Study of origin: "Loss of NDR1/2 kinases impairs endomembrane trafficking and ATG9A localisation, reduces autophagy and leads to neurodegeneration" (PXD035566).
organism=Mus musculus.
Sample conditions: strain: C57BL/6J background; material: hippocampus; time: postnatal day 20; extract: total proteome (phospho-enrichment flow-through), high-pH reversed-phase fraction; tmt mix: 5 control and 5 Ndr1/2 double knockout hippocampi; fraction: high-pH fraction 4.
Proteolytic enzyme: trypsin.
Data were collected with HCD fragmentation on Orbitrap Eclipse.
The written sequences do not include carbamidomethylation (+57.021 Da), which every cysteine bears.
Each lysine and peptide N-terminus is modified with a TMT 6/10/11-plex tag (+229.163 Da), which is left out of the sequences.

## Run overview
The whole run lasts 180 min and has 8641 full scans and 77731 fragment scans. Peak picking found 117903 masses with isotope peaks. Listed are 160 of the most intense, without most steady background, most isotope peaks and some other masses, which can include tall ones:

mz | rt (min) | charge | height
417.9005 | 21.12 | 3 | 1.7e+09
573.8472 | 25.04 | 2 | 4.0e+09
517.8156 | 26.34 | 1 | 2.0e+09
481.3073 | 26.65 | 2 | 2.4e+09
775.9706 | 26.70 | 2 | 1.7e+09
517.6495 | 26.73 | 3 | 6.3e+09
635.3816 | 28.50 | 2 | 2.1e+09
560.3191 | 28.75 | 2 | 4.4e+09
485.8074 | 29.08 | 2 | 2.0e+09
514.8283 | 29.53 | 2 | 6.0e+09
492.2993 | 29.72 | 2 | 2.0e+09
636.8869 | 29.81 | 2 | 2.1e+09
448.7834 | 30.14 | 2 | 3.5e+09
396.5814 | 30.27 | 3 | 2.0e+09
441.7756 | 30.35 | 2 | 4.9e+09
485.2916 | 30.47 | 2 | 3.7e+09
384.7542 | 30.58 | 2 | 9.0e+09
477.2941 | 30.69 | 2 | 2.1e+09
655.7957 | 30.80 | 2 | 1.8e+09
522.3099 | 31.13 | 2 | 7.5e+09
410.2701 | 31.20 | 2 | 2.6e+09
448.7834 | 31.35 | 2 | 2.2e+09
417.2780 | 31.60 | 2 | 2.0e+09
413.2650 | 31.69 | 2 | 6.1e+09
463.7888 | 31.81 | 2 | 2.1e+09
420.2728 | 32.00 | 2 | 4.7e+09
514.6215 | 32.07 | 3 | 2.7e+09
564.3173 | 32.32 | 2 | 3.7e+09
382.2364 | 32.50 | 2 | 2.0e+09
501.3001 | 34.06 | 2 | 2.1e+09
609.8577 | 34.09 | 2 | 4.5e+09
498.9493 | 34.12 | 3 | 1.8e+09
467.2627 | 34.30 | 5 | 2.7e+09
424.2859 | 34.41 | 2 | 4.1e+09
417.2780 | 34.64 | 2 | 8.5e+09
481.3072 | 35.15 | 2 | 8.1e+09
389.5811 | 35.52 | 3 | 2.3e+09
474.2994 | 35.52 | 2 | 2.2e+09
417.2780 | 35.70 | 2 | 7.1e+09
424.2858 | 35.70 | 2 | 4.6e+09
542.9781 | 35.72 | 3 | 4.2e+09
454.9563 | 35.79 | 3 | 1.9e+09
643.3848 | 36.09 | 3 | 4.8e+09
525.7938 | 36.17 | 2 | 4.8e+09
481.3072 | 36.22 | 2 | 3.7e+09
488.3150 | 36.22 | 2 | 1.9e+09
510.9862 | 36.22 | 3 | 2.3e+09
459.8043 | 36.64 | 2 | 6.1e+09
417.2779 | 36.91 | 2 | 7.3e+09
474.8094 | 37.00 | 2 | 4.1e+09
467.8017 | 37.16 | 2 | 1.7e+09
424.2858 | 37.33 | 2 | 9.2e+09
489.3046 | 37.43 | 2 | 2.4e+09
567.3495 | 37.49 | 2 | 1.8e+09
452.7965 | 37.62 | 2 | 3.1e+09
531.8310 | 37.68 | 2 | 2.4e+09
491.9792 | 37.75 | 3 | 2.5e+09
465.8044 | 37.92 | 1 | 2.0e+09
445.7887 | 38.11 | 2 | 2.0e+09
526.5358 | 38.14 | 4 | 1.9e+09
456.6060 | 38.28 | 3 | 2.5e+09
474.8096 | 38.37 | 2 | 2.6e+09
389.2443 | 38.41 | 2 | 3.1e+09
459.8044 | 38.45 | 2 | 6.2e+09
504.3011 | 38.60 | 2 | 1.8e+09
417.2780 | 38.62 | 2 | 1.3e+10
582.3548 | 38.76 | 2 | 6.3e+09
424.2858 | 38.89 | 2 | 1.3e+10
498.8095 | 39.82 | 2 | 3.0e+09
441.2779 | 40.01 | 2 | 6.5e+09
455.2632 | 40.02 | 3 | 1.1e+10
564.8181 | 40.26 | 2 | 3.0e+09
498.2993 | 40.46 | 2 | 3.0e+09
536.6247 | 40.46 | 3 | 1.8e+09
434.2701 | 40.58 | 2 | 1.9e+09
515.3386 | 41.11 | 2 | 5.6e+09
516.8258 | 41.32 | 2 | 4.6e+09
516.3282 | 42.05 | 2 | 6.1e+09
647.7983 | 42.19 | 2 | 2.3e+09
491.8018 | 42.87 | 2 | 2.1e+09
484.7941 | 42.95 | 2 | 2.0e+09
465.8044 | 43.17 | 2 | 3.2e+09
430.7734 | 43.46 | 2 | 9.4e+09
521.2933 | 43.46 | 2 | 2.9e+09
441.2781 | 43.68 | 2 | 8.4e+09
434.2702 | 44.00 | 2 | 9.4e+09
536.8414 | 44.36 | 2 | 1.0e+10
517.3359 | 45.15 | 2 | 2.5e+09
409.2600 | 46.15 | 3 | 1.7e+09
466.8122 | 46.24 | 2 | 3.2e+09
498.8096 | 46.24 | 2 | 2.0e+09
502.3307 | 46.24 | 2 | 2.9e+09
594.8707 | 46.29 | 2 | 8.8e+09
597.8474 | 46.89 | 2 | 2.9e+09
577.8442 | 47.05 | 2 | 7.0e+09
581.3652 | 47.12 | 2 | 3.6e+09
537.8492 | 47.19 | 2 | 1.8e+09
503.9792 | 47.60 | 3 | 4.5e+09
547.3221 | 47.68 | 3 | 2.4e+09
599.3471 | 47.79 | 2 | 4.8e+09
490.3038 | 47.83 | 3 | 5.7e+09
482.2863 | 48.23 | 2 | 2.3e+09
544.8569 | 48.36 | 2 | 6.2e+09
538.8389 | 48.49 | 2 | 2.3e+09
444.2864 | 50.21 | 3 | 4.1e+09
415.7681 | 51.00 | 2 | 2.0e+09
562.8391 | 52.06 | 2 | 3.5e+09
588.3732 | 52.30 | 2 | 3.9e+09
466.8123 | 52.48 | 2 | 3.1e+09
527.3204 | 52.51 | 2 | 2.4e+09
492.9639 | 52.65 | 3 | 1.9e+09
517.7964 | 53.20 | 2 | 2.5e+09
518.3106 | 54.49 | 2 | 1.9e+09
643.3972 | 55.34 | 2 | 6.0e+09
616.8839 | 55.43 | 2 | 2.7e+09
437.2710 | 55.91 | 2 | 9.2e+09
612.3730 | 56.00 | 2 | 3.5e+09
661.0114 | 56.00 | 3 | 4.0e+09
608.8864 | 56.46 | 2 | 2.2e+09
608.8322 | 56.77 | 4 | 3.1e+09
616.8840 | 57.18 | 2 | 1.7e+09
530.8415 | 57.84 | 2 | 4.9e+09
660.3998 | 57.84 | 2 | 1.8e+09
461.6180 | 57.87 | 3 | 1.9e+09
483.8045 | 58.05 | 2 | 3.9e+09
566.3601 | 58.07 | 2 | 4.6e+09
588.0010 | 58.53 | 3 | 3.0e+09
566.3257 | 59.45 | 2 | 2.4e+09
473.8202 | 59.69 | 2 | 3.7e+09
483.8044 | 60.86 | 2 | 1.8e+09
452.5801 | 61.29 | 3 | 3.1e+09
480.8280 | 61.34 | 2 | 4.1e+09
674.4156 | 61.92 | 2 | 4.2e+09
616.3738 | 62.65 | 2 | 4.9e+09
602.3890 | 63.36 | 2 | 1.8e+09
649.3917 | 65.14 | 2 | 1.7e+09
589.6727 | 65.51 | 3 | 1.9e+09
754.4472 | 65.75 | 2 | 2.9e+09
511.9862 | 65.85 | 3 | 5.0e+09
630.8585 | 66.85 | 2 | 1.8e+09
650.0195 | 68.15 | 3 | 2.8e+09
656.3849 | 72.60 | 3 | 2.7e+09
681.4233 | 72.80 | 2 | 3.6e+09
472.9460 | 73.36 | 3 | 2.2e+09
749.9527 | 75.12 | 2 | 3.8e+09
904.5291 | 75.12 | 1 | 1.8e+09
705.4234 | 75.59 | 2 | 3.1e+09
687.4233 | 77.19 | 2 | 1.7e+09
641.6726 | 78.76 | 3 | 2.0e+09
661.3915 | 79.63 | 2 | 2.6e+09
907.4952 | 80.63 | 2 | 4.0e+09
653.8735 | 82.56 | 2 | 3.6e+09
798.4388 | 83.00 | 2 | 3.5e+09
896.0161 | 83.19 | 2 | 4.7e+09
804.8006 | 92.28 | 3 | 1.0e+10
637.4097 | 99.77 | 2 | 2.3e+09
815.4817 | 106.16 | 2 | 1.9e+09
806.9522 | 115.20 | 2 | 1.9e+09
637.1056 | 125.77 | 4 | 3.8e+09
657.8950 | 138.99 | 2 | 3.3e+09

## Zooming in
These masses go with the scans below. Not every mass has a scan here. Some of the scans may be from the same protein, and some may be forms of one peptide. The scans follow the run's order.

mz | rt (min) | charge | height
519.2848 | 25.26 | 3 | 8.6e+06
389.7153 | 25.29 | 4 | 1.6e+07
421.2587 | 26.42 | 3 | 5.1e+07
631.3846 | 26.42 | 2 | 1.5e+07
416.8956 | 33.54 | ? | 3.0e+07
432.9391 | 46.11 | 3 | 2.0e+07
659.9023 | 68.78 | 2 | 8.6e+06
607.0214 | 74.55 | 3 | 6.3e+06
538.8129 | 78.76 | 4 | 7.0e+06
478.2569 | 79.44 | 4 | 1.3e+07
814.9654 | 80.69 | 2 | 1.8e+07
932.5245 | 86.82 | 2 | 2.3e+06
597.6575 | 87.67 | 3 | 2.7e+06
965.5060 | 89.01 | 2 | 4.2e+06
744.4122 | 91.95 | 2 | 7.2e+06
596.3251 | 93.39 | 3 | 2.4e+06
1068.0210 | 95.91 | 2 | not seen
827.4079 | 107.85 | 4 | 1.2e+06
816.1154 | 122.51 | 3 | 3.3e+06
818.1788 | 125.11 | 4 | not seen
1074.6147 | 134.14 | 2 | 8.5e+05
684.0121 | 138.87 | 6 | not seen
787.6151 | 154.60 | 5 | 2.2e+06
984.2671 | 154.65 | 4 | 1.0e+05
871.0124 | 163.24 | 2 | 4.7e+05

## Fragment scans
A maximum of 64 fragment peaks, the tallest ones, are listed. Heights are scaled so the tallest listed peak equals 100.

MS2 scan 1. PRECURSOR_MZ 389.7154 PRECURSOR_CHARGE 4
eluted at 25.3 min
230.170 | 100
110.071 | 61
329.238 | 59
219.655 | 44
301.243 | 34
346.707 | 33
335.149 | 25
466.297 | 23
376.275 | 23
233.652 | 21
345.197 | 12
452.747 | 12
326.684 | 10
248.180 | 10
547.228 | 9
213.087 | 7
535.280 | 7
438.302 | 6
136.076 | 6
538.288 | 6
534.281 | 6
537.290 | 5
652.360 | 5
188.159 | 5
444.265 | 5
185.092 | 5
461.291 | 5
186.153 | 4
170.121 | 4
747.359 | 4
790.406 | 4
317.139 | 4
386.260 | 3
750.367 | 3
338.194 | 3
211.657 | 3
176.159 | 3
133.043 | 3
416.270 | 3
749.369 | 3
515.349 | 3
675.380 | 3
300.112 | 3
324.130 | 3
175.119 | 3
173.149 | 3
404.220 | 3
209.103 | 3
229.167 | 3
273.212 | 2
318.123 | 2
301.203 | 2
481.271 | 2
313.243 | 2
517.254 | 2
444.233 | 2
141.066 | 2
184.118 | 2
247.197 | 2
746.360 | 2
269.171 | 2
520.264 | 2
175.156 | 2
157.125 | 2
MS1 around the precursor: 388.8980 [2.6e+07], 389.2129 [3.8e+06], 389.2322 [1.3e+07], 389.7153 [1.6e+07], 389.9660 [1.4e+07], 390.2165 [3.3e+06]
Assignments: {"imm. H": 110.071, "imm. C(cam)": 133.043, "internal DP-CO": 185.092, "internal HA": 209.103, "internal DP": 213.087, "whole tag": 230.170, "b2²⁺": 233.652, "b3²⁺": 269.171, "a1": 301.243, "internal CR": 317.139, "internal HAD": 324.130, "b4²⁺": 326.684, "b1": 329.238, "y3-NH3²⁺": 338.194, "y3²⁺": 346.707, "y1": 376.275, "y4²⁺": 404.220, "a2": 438.302, "y5-NH3²⁺": 444.233, "y5²⁺": 452.747, "b2": 466.297, "y2-NH3": 515.349, "b4": 652.360, "y3-NH3": 675.380, "y4-NH3": 790.406}
Proposed peptide: VHADPDCRK
Confidence: very strong
Other contenders: none
From: PH and SEC7 domain-containing protein 1 (Psd, Q5DTT2)

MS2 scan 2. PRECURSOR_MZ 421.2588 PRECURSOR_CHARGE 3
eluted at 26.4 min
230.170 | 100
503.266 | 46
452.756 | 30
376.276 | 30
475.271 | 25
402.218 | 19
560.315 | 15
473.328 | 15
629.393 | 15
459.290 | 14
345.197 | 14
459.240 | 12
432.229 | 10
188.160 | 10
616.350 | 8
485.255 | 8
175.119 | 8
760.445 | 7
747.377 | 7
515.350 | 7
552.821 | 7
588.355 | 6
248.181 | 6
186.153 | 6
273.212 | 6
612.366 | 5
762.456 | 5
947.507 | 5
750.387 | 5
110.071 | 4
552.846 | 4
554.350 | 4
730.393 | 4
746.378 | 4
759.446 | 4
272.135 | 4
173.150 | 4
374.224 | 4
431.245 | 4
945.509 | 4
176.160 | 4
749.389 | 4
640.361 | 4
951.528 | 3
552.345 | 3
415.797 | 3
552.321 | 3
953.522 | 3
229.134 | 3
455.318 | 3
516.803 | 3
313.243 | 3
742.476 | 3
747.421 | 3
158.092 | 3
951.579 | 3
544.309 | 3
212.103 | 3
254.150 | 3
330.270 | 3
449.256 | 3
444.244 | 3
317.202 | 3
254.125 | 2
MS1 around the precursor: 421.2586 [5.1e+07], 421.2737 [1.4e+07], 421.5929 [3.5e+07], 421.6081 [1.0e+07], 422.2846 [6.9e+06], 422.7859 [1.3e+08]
Assignments: {"whole tag": 230.170, "a1": 317.202, "b1": 345.197, "a2": 374.224, "y1": 376.276, "b2": 402.218, "y6²⁺": 459.290, "a3": 475.271, "b3-H2O": 485.255, "b3": 503.266, "y2-NH3": 515.350, "a4": 588.355, "b4": 616.350, "y3-NH3": 629.393, "b5": 730.393, "y4-NH3": 742.476}
Proposed peptide: DGTINRK
Confidence: very strong
Other contenders: none
From: Bifunctional coenzyme A synthase (Coasy, Q9DBL7)

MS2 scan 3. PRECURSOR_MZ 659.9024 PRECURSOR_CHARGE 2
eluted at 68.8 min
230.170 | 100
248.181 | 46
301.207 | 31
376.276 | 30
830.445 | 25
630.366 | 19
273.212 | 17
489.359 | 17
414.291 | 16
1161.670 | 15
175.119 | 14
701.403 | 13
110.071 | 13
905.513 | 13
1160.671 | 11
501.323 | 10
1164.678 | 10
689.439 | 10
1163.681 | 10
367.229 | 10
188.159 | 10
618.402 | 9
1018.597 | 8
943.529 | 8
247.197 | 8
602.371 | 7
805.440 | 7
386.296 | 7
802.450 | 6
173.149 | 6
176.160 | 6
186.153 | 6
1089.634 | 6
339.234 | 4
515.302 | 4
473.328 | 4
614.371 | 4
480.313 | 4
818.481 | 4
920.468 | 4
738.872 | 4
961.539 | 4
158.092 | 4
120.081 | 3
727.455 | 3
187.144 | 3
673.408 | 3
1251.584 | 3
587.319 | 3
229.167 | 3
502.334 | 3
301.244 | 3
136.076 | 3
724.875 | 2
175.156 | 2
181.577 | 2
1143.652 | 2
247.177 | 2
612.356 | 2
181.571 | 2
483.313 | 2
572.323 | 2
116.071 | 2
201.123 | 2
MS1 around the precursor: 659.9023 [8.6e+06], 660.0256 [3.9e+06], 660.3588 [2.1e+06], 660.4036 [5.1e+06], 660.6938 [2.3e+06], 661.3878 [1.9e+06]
Assignments: {"whole tag": 230.170, "a1": 273.212, "b1": 301.207, "y1": 376.276, "a2": 386.296, "b2": 414.291, "a3": 473.328, "b3-H2O": 483.313, "y2": 489.359, "b3": 501.323, "a4": 602.371, "b4-H2O": 612.356, "y3": 618.402, "b4": 630.366, "a5": 673.408, "y4": 689.439, "b5": 701.403, "a6": 802.450, "y5": 818.481, "b6": 830.445, "y6": 905.513, "b7": 943.529, "y7": 1018.597}
Proposed peptide: ALSEAELK
Confidence: very strong
Other contenders: none
From: PH and SEC7 domain-containing protein 1 (Psd, Q5DTT2)

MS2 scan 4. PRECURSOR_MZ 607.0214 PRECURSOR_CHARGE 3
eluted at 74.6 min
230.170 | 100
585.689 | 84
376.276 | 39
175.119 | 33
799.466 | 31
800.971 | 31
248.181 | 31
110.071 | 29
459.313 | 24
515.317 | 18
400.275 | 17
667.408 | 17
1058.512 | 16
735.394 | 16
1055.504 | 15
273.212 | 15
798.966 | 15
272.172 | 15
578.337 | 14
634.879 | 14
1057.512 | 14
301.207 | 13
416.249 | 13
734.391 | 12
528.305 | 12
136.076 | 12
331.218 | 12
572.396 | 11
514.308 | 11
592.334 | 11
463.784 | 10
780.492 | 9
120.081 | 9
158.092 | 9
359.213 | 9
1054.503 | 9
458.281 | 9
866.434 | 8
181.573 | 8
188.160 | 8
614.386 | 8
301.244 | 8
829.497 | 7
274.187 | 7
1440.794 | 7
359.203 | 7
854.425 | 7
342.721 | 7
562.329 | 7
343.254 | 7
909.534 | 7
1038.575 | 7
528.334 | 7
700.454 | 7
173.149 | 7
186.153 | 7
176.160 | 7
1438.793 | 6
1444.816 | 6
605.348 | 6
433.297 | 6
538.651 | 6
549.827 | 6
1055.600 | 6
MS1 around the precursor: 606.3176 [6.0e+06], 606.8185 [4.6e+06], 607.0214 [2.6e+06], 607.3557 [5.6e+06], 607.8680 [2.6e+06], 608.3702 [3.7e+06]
Assignments: {"whole tag": 230.170, "a1": 273.212, "b1": 301.207, "b4²⁺": 342.721, "y1": 376.276, "b2": 400.275, "y2-CH4SO": 459.313, "b6²⁺": 463.784, "b7²⁺": 528.305, "b3": 528.334, "y3-CH4SO": 572.396, "precursor-CH4SO³⁺": 585.689, "b8²⁺": 592.334, "b4-NH3": 667.408, "y4-CH4SO": 700.454, "b5-NH3": 780.492, "y5-CH4SO": 829.497, "b6-NH3": 909.534, "b7-NH3": 1038.575, "b7": 1055.600}
Proposed peptide: AVQRLEEQLM(ox)K
Confidence: very strong
Other contenders: none
From: DNA topoisomerase 1 (Top1, Q04750)

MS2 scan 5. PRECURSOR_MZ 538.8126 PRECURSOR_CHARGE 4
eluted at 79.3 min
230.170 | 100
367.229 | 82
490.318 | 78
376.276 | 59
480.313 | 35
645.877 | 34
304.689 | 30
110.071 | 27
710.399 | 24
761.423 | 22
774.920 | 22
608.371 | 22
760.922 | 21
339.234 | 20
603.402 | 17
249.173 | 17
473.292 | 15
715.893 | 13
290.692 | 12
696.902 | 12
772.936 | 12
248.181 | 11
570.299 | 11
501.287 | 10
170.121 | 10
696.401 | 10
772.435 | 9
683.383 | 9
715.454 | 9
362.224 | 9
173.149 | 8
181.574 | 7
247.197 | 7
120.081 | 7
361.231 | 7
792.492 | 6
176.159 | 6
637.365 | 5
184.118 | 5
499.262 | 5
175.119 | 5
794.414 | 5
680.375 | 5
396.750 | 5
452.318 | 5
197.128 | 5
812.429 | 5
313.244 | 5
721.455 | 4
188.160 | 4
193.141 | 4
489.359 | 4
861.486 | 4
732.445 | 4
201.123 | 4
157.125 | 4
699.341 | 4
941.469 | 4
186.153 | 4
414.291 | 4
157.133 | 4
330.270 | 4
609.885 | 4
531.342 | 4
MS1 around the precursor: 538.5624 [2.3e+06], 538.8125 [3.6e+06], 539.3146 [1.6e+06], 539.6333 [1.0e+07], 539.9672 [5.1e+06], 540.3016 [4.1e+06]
Assignments: no assignments
Proposed peptide: not identified

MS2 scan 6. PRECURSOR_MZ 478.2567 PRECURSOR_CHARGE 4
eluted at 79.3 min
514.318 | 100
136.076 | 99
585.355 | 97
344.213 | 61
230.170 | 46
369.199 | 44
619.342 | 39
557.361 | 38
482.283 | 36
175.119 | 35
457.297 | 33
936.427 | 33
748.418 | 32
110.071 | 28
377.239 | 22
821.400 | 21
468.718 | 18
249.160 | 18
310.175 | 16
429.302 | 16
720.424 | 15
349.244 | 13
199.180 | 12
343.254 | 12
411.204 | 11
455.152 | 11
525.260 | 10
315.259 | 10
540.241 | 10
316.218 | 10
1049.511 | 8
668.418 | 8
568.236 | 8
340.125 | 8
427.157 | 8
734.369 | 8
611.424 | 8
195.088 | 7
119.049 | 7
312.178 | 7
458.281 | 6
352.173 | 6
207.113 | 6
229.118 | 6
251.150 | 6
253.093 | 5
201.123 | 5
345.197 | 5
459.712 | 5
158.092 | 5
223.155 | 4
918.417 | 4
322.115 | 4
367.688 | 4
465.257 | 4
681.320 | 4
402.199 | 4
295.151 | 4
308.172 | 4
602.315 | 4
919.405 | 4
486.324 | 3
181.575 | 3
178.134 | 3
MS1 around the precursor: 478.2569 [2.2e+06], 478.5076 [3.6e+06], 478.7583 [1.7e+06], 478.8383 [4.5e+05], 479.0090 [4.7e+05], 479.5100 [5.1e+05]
Assignments: {"imm. H": 110.071, "imm. Y": 136.076, "y1-NH3": 158.092, "y1": 175.119, "internal GH": 195.088, "internal ID-CO": 201.123, "internal HL-CO": 223.155, "internal ID": 229.118, "whole tag": 230.170, "internal HL": 251.150, "internal DH": 253.093, "y2-NH3": 295.151, "internal HLG": 308.172, "y5²⁺": 310.175, "y2": 312.178, "a1": 316.218, "internal SDH-H2O": 322.115, "internal SDH": 340.125, "b1": 344.213, "y3-NH3": 352.173, "y6²⁺": 367.688, "y3": 369.199, "y7-H2O²⁺": 402.199, "y7²⁺": 411.204, "a2": 429.302, "internal DSDH": 455.152, "b2": 457.297, "y8-H2O²⁺": 459.712, "y4-NH3": 465.257, "y8²⁺": 468.718, "y4": 482.283, "a3": 486.324, "b3": 514.318, "y9²⁺": 525.260, "a4": 557.361, "b4": 585.355, "y5-NH3": 602.315, "y5": 619.342, "a5": 720.424, "y6": 734.369, "b5": 748.418, "y7": 821.400, "y8-H2O": 918.417, "y8-NH3": 919.405, "y8": 936.427, "y9": 1049.511}
Proposed peptide: NLGAYIIDSDHLGHR
Confidence: very strong
Other contenders: none
From: Bifunctional coenzyme A synthase (Coasy, Q9DBL7)

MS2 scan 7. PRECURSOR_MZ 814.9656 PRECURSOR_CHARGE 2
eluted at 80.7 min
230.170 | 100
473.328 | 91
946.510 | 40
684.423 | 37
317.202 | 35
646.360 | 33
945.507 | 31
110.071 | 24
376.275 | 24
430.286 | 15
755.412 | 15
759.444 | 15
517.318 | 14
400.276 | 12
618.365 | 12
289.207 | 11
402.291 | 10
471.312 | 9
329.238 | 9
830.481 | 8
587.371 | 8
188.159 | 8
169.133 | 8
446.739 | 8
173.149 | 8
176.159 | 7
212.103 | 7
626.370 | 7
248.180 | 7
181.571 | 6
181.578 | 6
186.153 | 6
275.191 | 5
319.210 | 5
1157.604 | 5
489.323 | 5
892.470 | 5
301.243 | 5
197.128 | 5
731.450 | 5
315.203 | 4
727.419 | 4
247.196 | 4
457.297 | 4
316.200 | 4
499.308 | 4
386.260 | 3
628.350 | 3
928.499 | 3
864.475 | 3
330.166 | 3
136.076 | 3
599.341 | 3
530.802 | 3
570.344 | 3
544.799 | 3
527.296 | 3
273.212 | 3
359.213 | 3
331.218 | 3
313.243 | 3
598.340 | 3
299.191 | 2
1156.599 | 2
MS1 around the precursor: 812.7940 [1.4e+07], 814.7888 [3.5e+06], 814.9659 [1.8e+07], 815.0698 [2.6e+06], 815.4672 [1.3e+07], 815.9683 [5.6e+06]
Assignments: {"internal PN": 212.103, "whole tag": 230.170, "a1": 289.207, "b1": 317.202, "internal LSE": 330.166, "y1": 376.275, "a2": 402.291, "b2": 430.286, "y2": 473.328, "a3": 489.323, "b3-H2O": 499.308, "b3": 517.318, "y3-NH3": 570.344, "y3": 587.371, "a4": 618.365, "b4-H2O": 628.350, "b4": 646.360, "y4": 684.423, "a5": 731.450, "b5": 759.444, "b6": 830.481, "b7": 945.507, "b9": 1156.599}
Proposed peptide: SLSELADPNPK
Confidence: very strong
Other contenders: none
From: PH and SEC7 domain-containing protein 1 (Psd, Q5DTT2)

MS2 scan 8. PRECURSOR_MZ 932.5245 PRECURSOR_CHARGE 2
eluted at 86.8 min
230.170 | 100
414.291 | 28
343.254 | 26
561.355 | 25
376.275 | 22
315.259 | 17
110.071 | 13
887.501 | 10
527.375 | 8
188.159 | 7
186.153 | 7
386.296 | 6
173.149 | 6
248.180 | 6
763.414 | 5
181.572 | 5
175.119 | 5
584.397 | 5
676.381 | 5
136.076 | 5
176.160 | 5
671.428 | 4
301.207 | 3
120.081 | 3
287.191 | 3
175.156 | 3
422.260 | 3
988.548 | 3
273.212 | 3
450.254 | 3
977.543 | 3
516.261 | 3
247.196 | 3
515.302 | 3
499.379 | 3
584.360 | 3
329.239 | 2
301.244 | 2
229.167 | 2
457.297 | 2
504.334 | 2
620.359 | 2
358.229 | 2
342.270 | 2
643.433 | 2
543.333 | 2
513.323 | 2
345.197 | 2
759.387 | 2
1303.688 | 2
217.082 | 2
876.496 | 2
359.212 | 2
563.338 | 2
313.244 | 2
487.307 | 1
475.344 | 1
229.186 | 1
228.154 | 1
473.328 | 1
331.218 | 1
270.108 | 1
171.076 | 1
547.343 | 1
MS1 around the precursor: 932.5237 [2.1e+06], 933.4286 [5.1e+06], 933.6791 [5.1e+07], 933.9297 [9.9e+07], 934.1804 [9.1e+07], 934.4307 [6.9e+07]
Assignments: {"internal TD": 217.082, "whole tag": 230.170, "a1": 315.259, "b1": 343.254, "y1": 376.275, "a2": 386.296, "b2": 414.291, "y2-NH3": 487.307, "a3": 499.379, "y2": 504.334, "b3": 527.375, "y3": 561.355, "b4": 584.397, "a5": 643.433, "b5": 671.428, "y4": 676.381, "y5": 763.414, "y6": 876.496, "b7": 887.501, "y7": 977.543, "b8": 988.548, "b11": 1303.688}
Proposed peptide: LALGSTDTLSN(deam)GQK
Confidence: very strong
Other contenders: none
From: PH and SEC7 domain-containing protein 1 (Psd, Q5DTT2)

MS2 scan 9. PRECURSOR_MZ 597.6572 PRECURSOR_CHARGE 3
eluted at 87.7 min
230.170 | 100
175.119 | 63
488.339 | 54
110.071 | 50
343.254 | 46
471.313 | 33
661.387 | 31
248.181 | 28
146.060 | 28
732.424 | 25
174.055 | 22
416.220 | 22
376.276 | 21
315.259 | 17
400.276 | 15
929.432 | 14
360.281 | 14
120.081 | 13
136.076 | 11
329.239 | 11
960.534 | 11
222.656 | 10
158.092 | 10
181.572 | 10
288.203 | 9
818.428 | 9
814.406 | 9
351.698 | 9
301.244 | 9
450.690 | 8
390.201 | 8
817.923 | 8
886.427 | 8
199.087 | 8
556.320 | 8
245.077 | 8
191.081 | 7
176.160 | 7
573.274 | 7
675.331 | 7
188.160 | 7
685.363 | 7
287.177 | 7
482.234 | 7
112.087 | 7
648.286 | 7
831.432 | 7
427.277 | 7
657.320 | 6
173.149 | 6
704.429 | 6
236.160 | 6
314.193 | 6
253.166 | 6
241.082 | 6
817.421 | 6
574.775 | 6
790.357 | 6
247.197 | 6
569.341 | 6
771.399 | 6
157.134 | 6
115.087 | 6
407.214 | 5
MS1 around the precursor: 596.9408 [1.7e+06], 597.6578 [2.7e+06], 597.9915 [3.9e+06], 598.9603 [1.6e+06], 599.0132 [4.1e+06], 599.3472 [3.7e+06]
Assignments: {"imm. R-NH3": 112.087, "y1-NH3": 158.092, "y1": 175.119, "y3²⁺": 222.656, "whole tag": 230.170, "y4²⁺": 287.177, "y2-NH3": 314.193, "a1": 315.259, "b1": 343.254, "y5²⁺": 351.698, "y6-H2O²⁺": 407.214, "y6²⁺": 416.220, "y3-NH3": 427.277, "b2": 471.313, "y4-NH3": 556.320, "b3": 661.387, "y5-NH3": 685.363, "a4": 704.429, "b4": 732.424, "y6-NH3": 814.406, "y6": 831.432, "y7-NH3": 929.432, "b6": 960.534}
Proposed peptide: LQW(kyn)AIDEEELRR
Confidence: strong
Other contenders: none
From: PH and SEC7 domain-containing protein 1 (Psd, Q5DTT2)

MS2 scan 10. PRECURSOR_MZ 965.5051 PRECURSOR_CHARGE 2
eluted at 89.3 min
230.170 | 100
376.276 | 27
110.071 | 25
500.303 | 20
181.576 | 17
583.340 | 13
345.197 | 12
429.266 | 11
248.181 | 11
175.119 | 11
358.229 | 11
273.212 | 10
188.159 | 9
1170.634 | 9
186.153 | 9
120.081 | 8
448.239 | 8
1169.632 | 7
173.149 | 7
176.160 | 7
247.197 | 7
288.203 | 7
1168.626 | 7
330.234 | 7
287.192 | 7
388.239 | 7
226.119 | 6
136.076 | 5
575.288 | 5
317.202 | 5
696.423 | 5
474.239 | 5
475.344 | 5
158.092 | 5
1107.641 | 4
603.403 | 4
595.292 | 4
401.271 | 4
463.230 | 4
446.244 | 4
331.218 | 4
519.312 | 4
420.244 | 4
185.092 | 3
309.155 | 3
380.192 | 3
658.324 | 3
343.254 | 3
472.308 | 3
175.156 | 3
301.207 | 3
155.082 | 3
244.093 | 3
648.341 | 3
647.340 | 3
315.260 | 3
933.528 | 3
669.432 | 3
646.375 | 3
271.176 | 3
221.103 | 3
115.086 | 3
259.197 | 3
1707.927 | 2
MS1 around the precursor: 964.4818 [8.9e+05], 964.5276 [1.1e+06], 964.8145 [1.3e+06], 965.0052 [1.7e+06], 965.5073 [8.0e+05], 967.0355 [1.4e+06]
Assignments: no assignments
Proposed peptide: no reliable match

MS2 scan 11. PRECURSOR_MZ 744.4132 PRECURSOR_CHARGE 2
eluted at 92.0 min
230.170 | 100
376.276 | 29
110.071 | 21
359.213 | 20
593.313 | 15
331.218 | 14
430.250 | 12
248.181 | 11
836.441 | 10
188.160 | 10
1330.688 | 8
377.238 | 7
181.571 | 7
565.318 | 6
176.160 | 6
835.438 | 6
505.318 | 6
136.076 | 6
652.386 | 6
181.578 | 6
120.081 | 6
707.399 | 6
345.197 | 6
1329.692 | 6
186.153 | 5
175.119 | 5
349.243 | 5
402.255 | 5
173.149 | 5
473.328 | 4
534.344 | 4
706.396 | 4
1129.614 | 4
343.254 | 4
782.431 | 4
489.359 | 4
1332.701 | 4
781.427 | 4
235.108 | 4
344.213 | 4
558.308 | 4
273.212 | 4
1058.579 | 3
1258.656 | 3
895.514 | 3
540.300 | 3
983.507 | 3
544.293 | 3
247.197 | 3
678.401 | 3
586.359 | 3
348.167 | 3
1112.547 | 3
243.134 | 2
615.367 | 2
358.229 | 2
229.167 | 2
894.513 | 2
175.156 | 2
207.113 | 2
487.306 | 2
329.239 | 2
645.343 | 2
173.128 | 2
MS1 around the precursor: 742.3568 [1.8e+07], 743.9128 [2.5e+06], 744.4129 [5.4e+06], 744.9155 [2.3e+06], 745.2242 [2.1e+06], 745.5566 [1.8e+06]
Assignments: {"imm. F": 120.081, "imm. Y": 136.076, "whole tag": 230.170, "a1": 331.218, "b1": 359.213, "y1": 376.276, "a2": 402.255, "b2": 430.250, "y2-H2O": 487.306, "y2": 505.318, "a3": 565.318, "b3": 593.313, "y3": 652.386, "a4": 678.401, "b4": 706.396, "b4 iso1": 707.399, "y4": 781.427, "y4 iso1": 782.431, "b5": 835.438, "b5 iso1": 836.441, "y5": 894.513, "y5 iso1": 895.514}
Proposed peptide: EAYLEFEK at M+1
Confidence: very strong
Other contenders: none
From: PH and SEC7 domain-containing protein 1 (Psd, Q5DTT2)

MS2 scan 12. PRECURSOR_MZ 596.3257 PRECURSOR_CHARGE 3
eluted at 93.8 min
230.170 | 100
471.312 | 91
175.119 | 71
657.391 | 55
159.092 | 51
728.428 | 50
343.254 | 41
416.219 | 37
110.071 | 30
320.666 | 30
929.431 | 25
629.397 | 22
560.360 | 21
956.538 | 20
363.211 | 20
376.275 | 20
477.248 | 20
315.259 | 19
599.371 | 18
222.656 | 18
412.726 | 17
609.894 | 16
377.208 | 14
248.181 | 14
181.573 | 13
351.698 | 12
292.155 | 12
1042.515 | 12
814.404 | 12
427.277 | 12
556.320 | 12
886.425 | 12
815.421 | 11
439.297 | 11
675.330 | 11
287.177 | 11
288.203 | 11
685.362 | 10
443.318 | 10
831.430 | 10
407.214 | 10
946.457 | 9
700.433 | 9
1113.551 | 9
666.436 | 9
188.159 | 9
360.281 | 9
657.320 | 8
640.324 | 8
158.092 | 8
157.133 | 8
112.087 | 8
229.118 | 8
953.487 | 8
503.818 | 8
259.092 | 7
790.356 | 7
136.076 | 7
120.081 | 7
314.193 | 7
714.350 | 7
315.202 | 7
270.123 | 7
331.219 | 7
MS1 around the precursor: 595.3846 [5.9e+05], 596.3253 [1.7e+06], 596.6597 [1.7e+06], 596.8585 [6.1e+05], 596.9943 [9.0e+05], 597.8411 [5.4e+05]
Compared with scan 9, this peptide measures about 3.99 Da lighter. Recurring here: scan 9's b1, b2, y1, y3²⁺, y4²⁺, y5²⁺, y6 and y6²⁺. Moved by the same mass: scan 9's b3 to 657.391, b4 to 728.428, b6 to 956.538.
Assignments: {"imm. R-NH3": 112.087, "y1-NH3": 158.092, "imm. W": 159.092, "y1": 175.119, "y3²⁺": 222.656, "internal ID": 229.118, "whole tag": 230.170, "internal EE": 259.092, "y4²⁺": 287.177, "y2-NH3": 314.193, "a1": 315.259, "y2": 331.219, "b1": 343.254, "y5²⁺": 351.698, "y6-H2O²⁺": 407.214, "y6²⁺": 416.219, "y3-NH3": 427.277, "a2": 443.318, "b2": 471.312, "y4-NH3": 556.320, "a3": 629.397, "b3": 657.391, "y5-NH3": 685.362, "a4": 700.433, "y11-NH3²⁺": 714.350, "b4": 728.428, "y6-NH3": 814.404, "y6": 831.430, "y7-NH3": 929.431, "y7": 946.457, "b6": 956.538, "y8-NH3": 1042.515, "y9-NH3": 1113.551}
Proposed peptide: LQWAIDEEELRR
Confidence: very strong
Other contenders: none
From: PH and SEC7 domain-containing protein 1 (Psd, Q5DTT2)

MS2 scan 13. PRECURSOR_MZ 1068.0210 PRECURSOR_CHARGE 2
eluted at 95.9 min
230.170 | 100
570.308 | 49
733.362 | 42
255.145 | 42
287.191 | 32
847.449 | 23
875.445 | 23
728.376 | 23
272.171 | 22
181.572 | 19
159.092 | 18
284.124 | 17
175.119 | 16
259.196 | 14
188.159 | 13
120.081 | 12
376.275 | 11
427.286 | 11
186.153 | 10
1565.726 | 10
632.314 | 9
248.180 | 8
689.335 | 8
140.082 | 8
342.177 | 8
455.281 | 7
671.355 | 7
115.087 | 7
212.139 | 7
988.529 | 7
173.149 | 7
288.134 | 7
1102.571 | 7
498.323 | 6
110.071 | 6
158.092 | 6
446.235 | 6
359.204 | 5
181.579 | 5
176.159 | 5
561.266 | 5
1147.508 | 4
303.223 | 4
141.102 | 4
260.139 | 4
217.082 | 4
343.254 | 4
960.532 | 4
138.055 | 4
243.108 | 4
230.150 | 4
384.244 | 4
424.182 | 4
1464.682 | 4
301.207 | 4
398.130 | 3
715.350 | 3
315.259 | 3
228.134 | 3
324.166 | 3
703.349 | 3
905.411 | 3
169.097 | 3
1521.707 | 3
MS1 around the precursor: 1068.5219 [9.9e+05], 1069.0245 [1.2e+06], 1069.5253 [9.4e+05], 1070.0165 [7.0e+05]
Assignments: {"imm. F": 120.081, "internal PA-CO": 141.102, "y1-NH3": 158.092, "imm. W": 159.092, "internal PA": 169.097, "y1": 175.119, "internal DT": 217.082, "internal LN": 228.134, "whole tag": 230.170, "internal NQ": 243.108, "y2-NH3": 255.145, "a1": 259.196, "internal TW-CO": 260.139, "y2": 272.171, "internal PAD": 284.124, "b1": 287.191, "internal TW": 288.134, "y3-NH3": 342.177, "y3": 359.204, "b2": 384.244, "a3": 427.286, "y4": 446.235, "b3": 455.281, "b4": 570.308, "y5": 632.314, "b5": 671.355, "y6-H2O": 715.350, "b6": 728.376, "y6": 733.362, "a7": 847.449, "b7": 875.445, "y8": 905.411, "a8": 960.532, "b8": 988.529, "b9": 1102.571, "y10": 1147.508, "y13": 1464.682, "y14": 1565.726}
Proposed peptide: GPADTGFLNQGDTWSSPR
Confidence: very strong
Other contenders: none
From: PH and SEC7 domain-containing protein 1 (Psd, Q5DTT2)

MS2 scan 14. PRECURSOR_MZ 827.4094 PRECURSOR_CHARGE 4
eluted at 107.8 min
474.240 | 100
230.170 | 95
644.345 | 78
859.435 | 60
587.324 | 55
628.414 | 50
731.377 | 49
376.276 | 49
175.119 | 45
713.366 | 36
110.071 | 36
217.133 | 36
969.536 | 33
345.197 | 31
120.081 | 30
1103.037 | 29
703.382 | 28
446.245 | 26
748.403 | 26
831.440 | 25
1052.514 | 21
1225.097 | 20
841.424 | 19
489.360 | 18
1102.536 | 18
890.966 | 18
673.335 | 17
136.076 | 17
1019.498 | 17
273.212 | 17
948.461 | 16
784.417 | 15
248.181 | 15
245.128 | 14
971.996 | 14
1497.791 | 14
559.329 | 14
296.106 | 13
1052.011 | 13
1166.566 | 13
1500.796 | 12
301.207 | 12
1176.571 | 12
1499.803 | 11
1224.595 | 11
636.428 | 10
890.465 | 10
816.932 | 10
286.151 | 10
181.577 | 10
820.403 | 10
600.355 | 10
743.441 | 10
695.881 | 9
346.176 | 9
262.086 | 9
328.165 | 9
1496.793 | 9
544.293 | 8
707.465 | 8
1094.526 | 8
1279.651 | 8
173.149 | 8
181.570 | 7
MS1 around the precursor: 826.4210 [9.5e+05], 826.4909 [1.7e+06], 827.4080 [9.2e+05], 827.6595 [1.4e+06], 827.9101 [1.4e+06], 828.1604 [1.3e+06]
Assignments: {"imm. H": 110.071, "imm. F": 120.081, "imm. Y": 136.076, "y1": 175.119, "internal PF-CO": 217.133, "whole tag": 230.170, "internal PF": 245.128, "internal TC": 262.086, "y2-NH3": 286.151, "internal PFT-H2O": 328.165, "b1": 345.197, "internal PFT": 346.176, "a2": 446.245, "b2": 474.240, "a3": 559.329, "b3": 587.324, "y5": 628.414, "b4": 644.345, "y11²⁺": 695.881, "a5": 703.382, "b5-H2O": 713.366, "b5": 731.377, "y6": 743.441, "y13²⁺": 816.932, "a6": 831.440, "b6-H2O": 841.424, "b6": 859.435, "y14²⁺": 890.465, "y14²⁺ iso1": 890.966, "y8": 969.536, "y15²⁺": 971.996, "y16²⁺": 1052.011, "y16²⁺ iso1": 1052.514, "y17²⁺": 1102.536, "y17²⁺ iso1": 1103.037, "y19²⁺": 1224.595, "y19²⁺ iso1": 1225.097, "y12-H2O": 1500.796}
Proposed peptide: DEIGSQPFTCYFNQHQRPEDVLLQR
Confidence: very strong
Other contenders: none
From: Calcium-activated potassium channel subunit beta-4 (Kcnmb4, Q9JIN6)

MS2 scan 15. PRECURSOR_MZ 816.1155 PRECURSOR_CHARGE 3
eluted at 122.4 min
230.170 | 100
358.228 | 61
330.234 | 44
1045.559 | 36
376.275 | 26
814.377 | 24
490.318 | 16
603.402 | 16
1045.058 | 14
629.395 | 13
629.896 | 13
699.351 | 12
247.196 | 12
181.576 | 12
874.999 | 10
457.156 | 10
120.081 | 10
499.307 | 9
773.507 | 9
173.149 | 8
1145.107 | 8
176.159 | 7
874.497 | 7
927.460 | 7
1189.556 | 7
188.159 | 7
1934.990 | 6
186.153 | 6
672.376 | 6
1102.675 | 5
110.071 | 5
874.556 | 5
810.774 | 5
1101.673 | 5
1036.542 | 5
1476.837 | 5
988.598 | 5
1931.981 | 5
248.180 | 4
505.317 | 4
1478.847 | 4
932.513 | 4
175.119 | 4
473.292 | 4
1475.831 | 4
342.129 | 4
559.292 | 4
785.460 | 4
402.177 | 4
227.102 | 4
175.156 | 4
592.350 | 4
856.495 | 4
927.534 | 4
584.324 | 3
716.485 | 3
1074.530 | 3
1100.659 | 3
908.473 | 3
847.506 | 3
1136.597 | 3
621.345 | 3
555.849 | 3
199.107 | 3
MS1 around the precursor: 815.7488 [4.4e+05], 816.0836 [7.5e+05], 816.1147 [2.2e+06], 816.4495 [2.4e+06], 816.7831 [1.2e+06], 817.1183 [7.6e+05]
Assignments: {"imm. F": 120.081, "internal PE-CO": 199.107, "internal PE": 227.102, "whole tag": 230.170, "a1": 330.234, "internal PED": 342.129, "b1": 358.228, "y1": 376.275, "internal PEDD": 457.156, "y2-NH3": 473.292, "y2": 490.318, "b3": 584.324, "y3": 603.402, "y9²⁺": 629.395, "y9²⁺ iso1": 629.896, "b4": 699.351, "y4": 716.485, "y5": 773.507, "b5": 814.377, "y13²⁺": 874.497, "y6": 874.556, "y13²⁺ iso1": 874.999, "b6": 927.460, "y7": 988.598, "y16-NH3²⁺": 1036.542, "y16²⁺": 1045.058, "b7": 1074.530, "y8": 1101.673, "y8 iso1": 1102.675, "b8": 1189.556}
Proposed peptide: QPEDDLFDRLNTGILNK
Confidence: very strong
Other contenders: none
From: DNA topoisomerase 1 (Top1, Q04750)

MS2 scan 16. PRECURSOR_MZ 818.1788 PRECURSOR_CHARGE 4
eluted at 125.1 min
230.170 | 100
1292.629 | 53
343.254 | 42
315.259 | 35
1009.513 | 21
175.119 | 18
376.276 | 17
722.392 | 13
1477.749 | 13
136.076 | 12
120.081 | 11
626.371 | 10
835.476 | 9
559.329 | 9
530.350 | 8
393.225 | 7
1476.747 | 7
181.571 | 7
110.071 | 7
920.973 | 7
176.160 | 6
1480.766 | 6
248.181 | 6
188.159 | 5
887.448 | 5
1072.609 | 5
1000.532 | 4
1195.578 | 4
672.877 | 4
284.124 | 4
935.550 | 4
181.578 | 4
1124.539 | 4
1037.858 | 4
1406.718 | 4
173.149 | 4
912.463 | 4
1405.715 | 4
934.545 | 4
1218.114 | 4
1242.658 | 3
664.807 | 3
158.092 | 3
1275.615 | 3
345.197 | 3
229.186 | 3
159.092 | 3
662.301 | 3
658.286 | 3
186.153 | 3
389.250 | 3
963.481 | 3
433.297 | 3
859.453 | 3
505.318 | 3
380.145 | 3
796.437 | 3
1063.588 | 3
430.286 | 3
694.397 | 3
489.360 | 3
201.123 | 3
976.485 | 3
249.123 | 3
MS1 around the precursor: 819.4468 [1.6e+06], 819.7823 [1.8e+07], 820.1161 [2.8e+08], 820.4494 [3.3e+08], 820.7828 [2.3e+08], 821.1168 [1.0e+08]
Assignments: {"imm. F": 120.081, "imm. Y": 136.076, "y1-NH3": 158.092, "imm. W": 159.092, "y1": 175.119, "whole tag": 230.170, "internal EPG": 284.124, "a1": 315.259, "b1": 343.254, "internal SEY": 380.145, "y3": 389.250, "b2": 430.286, "b3": 559.329, "y9²⁺": 672.877, "a4": 694.397, "b4": 722.392, "b5": 835.476, "b6": 934.545, "b6 iso1": 935.550, "b7": 1063.588}
Proposed peptide: ISEYIVEFEGNREEPGKWEELTR at M+1
Confidence: strong
Other contenders: none
From: Neural cell adhesion molecule L1-like protein (Chl1, P70232)

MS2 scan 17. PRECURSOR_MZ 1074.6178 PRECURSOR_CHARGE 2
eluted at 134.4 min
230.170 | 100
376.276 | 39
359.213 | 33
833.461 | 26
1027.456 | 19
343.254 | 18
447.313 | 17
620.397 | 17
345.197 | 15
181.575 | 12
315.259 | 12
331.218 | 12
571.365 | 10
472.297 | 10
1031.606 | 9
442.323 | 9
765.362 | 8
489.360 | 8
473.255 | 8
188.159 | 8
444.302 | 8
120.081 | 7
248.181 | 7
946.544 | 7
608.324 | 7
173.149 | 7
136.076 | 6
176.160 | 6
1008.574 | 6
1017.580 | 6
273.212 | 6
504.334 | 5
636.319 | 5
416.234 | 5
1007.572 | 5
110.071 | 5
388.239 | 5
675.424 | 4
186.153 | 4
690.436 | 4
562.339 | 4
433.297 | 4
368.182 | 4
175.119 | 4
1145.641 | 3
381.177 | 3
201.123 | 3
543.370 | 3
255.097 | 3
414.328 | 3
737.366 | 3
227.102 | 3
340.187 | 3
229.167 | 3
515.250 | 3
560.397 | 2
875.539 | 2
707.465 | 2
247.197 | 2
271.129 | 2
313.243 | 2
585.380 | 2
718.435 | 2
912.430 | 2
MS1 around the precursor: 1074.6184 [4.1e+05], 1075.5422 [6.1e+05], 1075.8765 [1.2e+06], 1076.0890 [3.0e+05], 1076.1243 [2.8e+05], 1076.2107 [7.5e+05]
Assignments: {"imm. F": 120.081, "whole tag": 230.170, "a1": 315.259, "b1": 343.254, "y1": 376.276, "a2": 414.328, "b2": 442.323, "y2": 447.313, "a3": 543.370, "y3": 562.339, "b3": 571.365, "y4": 675.424, "a4": 690.436, "b4": 718.435, "b5": 833.461, "y6": 875.539, "b6": 946.544, "b7": 1017.580, "b8": 1145.641}
Proposed peptide: IVEFDLAQQTVIDAK
Confidence: very strong
Other contenders: none
From: Neurexophilin-1 (Nxph1, Q61200)

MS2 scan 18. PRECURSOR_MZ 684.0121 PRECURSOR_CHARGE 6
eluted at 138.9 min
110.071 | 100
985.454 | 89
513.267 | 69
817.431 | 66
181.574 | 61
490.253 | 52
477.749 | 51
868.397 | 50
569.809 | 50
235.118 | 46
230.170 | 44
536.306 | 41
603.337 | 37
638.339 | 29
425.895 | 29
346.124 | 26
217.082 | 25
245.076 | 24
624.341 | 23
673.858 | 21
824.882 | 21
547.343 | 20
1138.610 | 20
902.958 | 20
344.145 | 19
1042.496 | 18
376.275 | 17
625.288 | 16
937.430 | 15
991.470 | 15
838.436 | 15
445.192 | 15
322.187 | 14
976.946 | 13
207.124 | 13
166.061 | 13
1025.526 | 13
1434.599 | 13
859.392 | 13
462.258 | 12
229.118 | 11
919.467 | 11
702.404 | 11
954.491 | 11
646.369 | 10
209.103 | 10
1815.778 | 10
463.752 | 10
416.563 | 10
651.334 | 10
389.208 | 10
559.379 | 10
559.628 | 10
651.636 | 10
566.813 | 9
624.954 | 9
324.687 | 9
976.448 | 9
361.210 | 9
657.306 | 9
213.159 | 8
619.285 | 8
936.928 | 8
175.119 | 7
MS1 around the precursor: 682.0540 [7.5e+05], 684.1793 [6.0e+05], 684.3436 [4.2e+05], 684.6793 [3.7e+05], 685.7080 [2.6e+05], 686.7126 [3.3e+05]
Assignments: {"imm. H": 110.071, "internal PH-CO": 207.124, "internal HA": 209.103, "internal IV": 213.159, "internal TD": 217.082, "internal EV": 229.118, "whole tag": 230.170, "internal PH": 235.118, "internal DE": 245.076, "internal HAL": 322.187, "internal DEV": 344.145, "internal TDE": 346.124, "b1": 361.210, "y1": 376.275, "b9³⁺": 425.895, "internal TDEV": 445.192, "a2": 462.258, "b6²⁺": 477.749, "b2": 490.253, "b7²⁺": 513.267, "y2": 536.306, "b8²⁺": 569.809, "b3": 603.337, "y13³⁺": 624.954, "y13³⁺ iso1": 625.288, "b9²⁺": 638.339, "y3": 651.334, "y14³⁺": 657.306, "b10²⁺": 673.858, "b4": 702.404, "b5": 817.431, "y11²⁺": 824.882, "b13²⁺": 838.436, "y12-H2O²⁺": 859.392, "y12²⁺": 868.397, "b14²⁺": 902.958, "y13²⁺": 936.928, "y13²⁺ iso1": 937.430, "b6": 954.491, "y14-H2O²⁺": 976.448, "y14-NH3²⁺": 976.946, "y14²⁺": 985.454, "y6": 991.470, "b7": 1025.526, "b8": 1138.610}
Proposed peptide: MEIVDHALHALTDEVIIPHSGWEREPNEDCK
Confidence: very strong
Other contenders: none
From: Catenin delta-1 (Ctnnd1, P30999)

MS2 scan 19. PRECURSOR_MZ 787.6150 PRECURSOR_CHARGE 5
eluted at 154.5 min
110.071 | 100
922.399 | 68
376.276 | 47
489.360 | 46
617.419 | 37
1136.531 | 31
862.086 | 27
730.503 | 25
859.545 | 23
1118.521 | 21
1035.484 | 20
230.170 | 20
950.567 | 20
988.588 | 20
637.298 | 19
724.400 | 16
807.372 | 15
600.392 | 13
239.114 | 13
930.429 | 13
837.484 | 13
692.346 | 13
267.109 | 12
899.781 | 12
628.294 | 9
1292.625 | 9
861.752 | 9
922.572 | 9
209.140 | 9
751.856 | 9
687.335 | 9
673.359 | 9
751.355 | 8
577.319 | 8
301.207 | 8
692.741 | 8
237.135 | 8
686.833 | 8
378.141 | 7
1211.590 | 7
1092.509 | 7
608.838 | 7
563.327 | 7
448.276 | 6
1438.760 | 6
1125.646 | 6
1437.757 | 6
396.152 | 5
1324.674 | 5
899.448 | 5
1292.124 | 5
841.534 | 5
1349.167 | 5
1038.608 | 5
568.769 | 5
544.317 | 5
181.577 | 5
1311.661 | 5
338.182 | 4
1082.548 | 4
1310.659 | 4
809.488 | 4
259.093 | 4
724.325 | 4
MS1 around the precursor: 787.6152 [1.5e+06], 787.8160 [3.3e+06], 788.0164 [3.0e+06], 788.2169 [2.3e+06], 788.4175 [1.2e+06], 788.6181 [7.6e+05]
Assignments: {"imm. H": 110.071, "internal HV-CO": 209.140, "whole tag": 230.170, "internal HV": 237.135, "internal TH": 239.114, "internal EE": 259.093, "internal HE": 267.109, "b1": 301.207, "internal THV": 338.182, "y1": 376.276, "internal HEE-H2O": 378.141, "internal HEE": 396.152, "b2": 448.276, "y2": 489.360, "y7²⁺": 563.327, "b3": 577.319, "y3-NH3": 600.392, "y3": 617.419, "b9-H2O²⁺": 628.294, "b9²⁺": 637.298, "b10²⁺": 686.833, "b10²⁺ iso1": 687.335, "b4": 692.346, "internal PIRDIE": 724.400, "y4": 730.503, "b11²⁺": 751.355, "b11²⁺ iso1": 751.856, "b5": 807.372, "y5-H2O": 841.534, "y5": 859.545, "b21³⁺": 861.752, "b21³⁺ iso1": 862.086, "b22³⁺": 899.448, "b22³⁺ iso1": 899.781, "b6": 922.399, "b15²⁺": 930.429, "y6": 988.588, "b7": 1035.484, "b8-H2O": 1118.521, "y7": 1125.646, "b8": 1136.531, "b21²⁺": 1292.124, "b21²⁺ iso1": 1292.625}
Proposed peptide: AFEDDDITHVEGSVDPIRDIEIIHEELQLK
Confidence: very strong
Other contenders: none
From: Obg-like ATPase 1 (Ola1, Q9CZ30)

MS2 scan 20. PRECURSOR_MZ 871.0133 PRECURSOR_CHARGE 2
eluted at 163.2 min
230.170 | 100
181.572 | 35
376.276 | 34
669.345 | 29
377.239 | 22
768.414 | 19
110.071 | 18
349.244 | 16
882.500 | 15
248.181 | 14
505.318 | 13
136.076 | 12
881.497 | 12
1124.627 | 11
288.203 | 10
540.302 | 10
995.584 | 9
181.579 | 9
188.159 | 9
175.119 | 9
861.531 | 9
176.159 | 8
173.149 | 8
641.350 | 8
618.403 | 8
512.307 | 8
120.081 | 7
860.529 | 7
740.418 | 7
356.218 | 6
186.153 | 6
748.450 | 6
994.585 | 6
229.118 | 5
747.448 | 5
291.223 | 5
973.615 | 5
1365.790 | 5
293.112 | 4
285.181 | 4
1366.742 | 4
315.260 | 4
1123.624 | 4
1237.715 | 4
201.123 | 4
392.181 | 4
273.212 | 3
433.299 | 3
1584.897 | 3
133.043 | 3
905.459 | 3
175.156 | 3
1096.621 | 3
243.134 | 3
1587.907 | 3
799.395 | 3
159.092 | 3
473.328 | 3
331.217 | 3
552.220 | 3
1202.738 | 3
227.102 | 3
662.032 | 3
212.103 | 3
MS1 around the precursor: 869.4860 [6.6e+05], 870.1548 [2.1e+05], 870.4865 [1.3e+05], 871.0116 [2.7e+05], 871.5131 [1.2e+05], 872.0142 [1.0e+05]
Assignments: {"imm. F": 120.081, "imm. Y": 136.076, "whole tag": 230.170, "a1": 349.244, "internal LLE": 356.218, "y1": 376.276, "b1": 377.239, "internal YEV": 392.181, "y2": 505.318, "a2": 512.307, "b2": 540.302, "y3": 618.403, "a3": 641.350, "b3": 669.345, "a4": 740.418, "y4": 747.448, "b4": 768.414, "y5": 860.529, "b5": 881.497, "y6": 973.615, "b6": 994.585, "b7": 1123.624}
Proposed peptide: FYEVLLELEK
Confidence: very strong
Other contenders: none
From: 3-keto-steroid reductase/17-beta-hydroxysteroid dehydrogenase 7 (Hsd17b7, O88736)

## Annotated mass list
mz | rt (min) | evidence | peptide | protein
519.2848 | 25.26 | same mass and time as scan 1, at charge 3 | VHADPDCRK | Psd
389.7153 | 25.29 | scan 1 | VHADPDCRK | Psd
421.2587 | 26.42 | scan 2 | DGTINRK | Coasy
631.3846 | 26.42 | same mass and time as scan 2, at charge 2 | DGTINRK | Coasy
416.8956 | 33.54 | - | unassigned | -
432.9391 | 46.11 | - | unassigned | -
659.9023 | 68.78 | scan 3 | ALSEAELK | Psd
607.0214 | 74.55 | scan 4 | AVQRLEEQLM(ox)K | Top1
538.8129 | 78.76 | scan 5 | unassigned | -
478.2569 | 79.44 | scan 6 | NLGAYIIDSDHLGHR | Coasy
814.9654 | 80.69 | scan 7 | SLSELADPNPK | Psd
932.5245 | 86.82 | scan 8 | LALGSTDTLSN(deam)GQK | Psd
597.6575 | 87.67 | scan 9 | LQW(kyn)AIDEEELRR | Psd
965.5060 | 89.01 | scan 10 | unassigned | -
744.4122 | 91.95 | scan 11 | EAYLEFEK at M+1 | Psd
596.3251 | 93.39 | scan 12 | LQWAIDEEELRR | Psd
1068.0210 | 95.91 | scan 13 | GPADTGFLNQGDTWSSPR | Psd
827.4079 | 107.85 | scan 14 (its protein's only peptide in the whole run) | DEIGSQPFTCYFNQHQRPEDVLLQR | Kcnmb4 (rests on one peptide)
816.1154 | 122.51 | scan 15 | QPEDDLFDRLNTGILNK | Top1
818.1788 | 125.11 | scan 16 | ISEYIVEFEGNREEPGKWEELTR at M+1 | Chl1
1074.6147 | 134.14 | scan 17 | IVEFDLAQQTVIDAK | Nxph1
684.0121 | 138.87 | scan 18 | MEIVDHALHALTDEVIIPHSGWEREPNEDCK | Ctnnd1
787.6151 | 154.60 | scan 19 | AFEDDDITHVEGSVDPIRDIEIIHEELQLK | Ola1
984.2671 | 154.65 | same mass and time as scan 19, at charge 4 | AFEDDDITHVEGSVDPIRDIEIIHEELQLK | Ola1
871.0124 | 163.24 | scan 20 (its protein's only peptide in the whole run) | FYEVLLELEK | Hsd17b7 (rests on one peptide)

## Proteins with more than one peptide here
- Scans 1, 3, 7, 8, 9, 11, 12 and 13: 7 peptides of PH and SEC7 domain-containing protein 1 (Psd, Q5DTT2). These scans cover residues 209-226, 539-552, 708-730, 767-775, 807-814 and 942-949 of its 1024 residues.
- Scans 2 and 6: 2 peptides of Bifunctional coenzyme A synthase (Coasy, Q9DBL7). These scans cover residues 379-393 and 417-423 of its 563 residues.
- Scans 4 and 15: 2 peptides of DNA topoisomerase 1 (Top1, Q04750). These scans cover residues 561-577 and 692-702 of its 767 residues.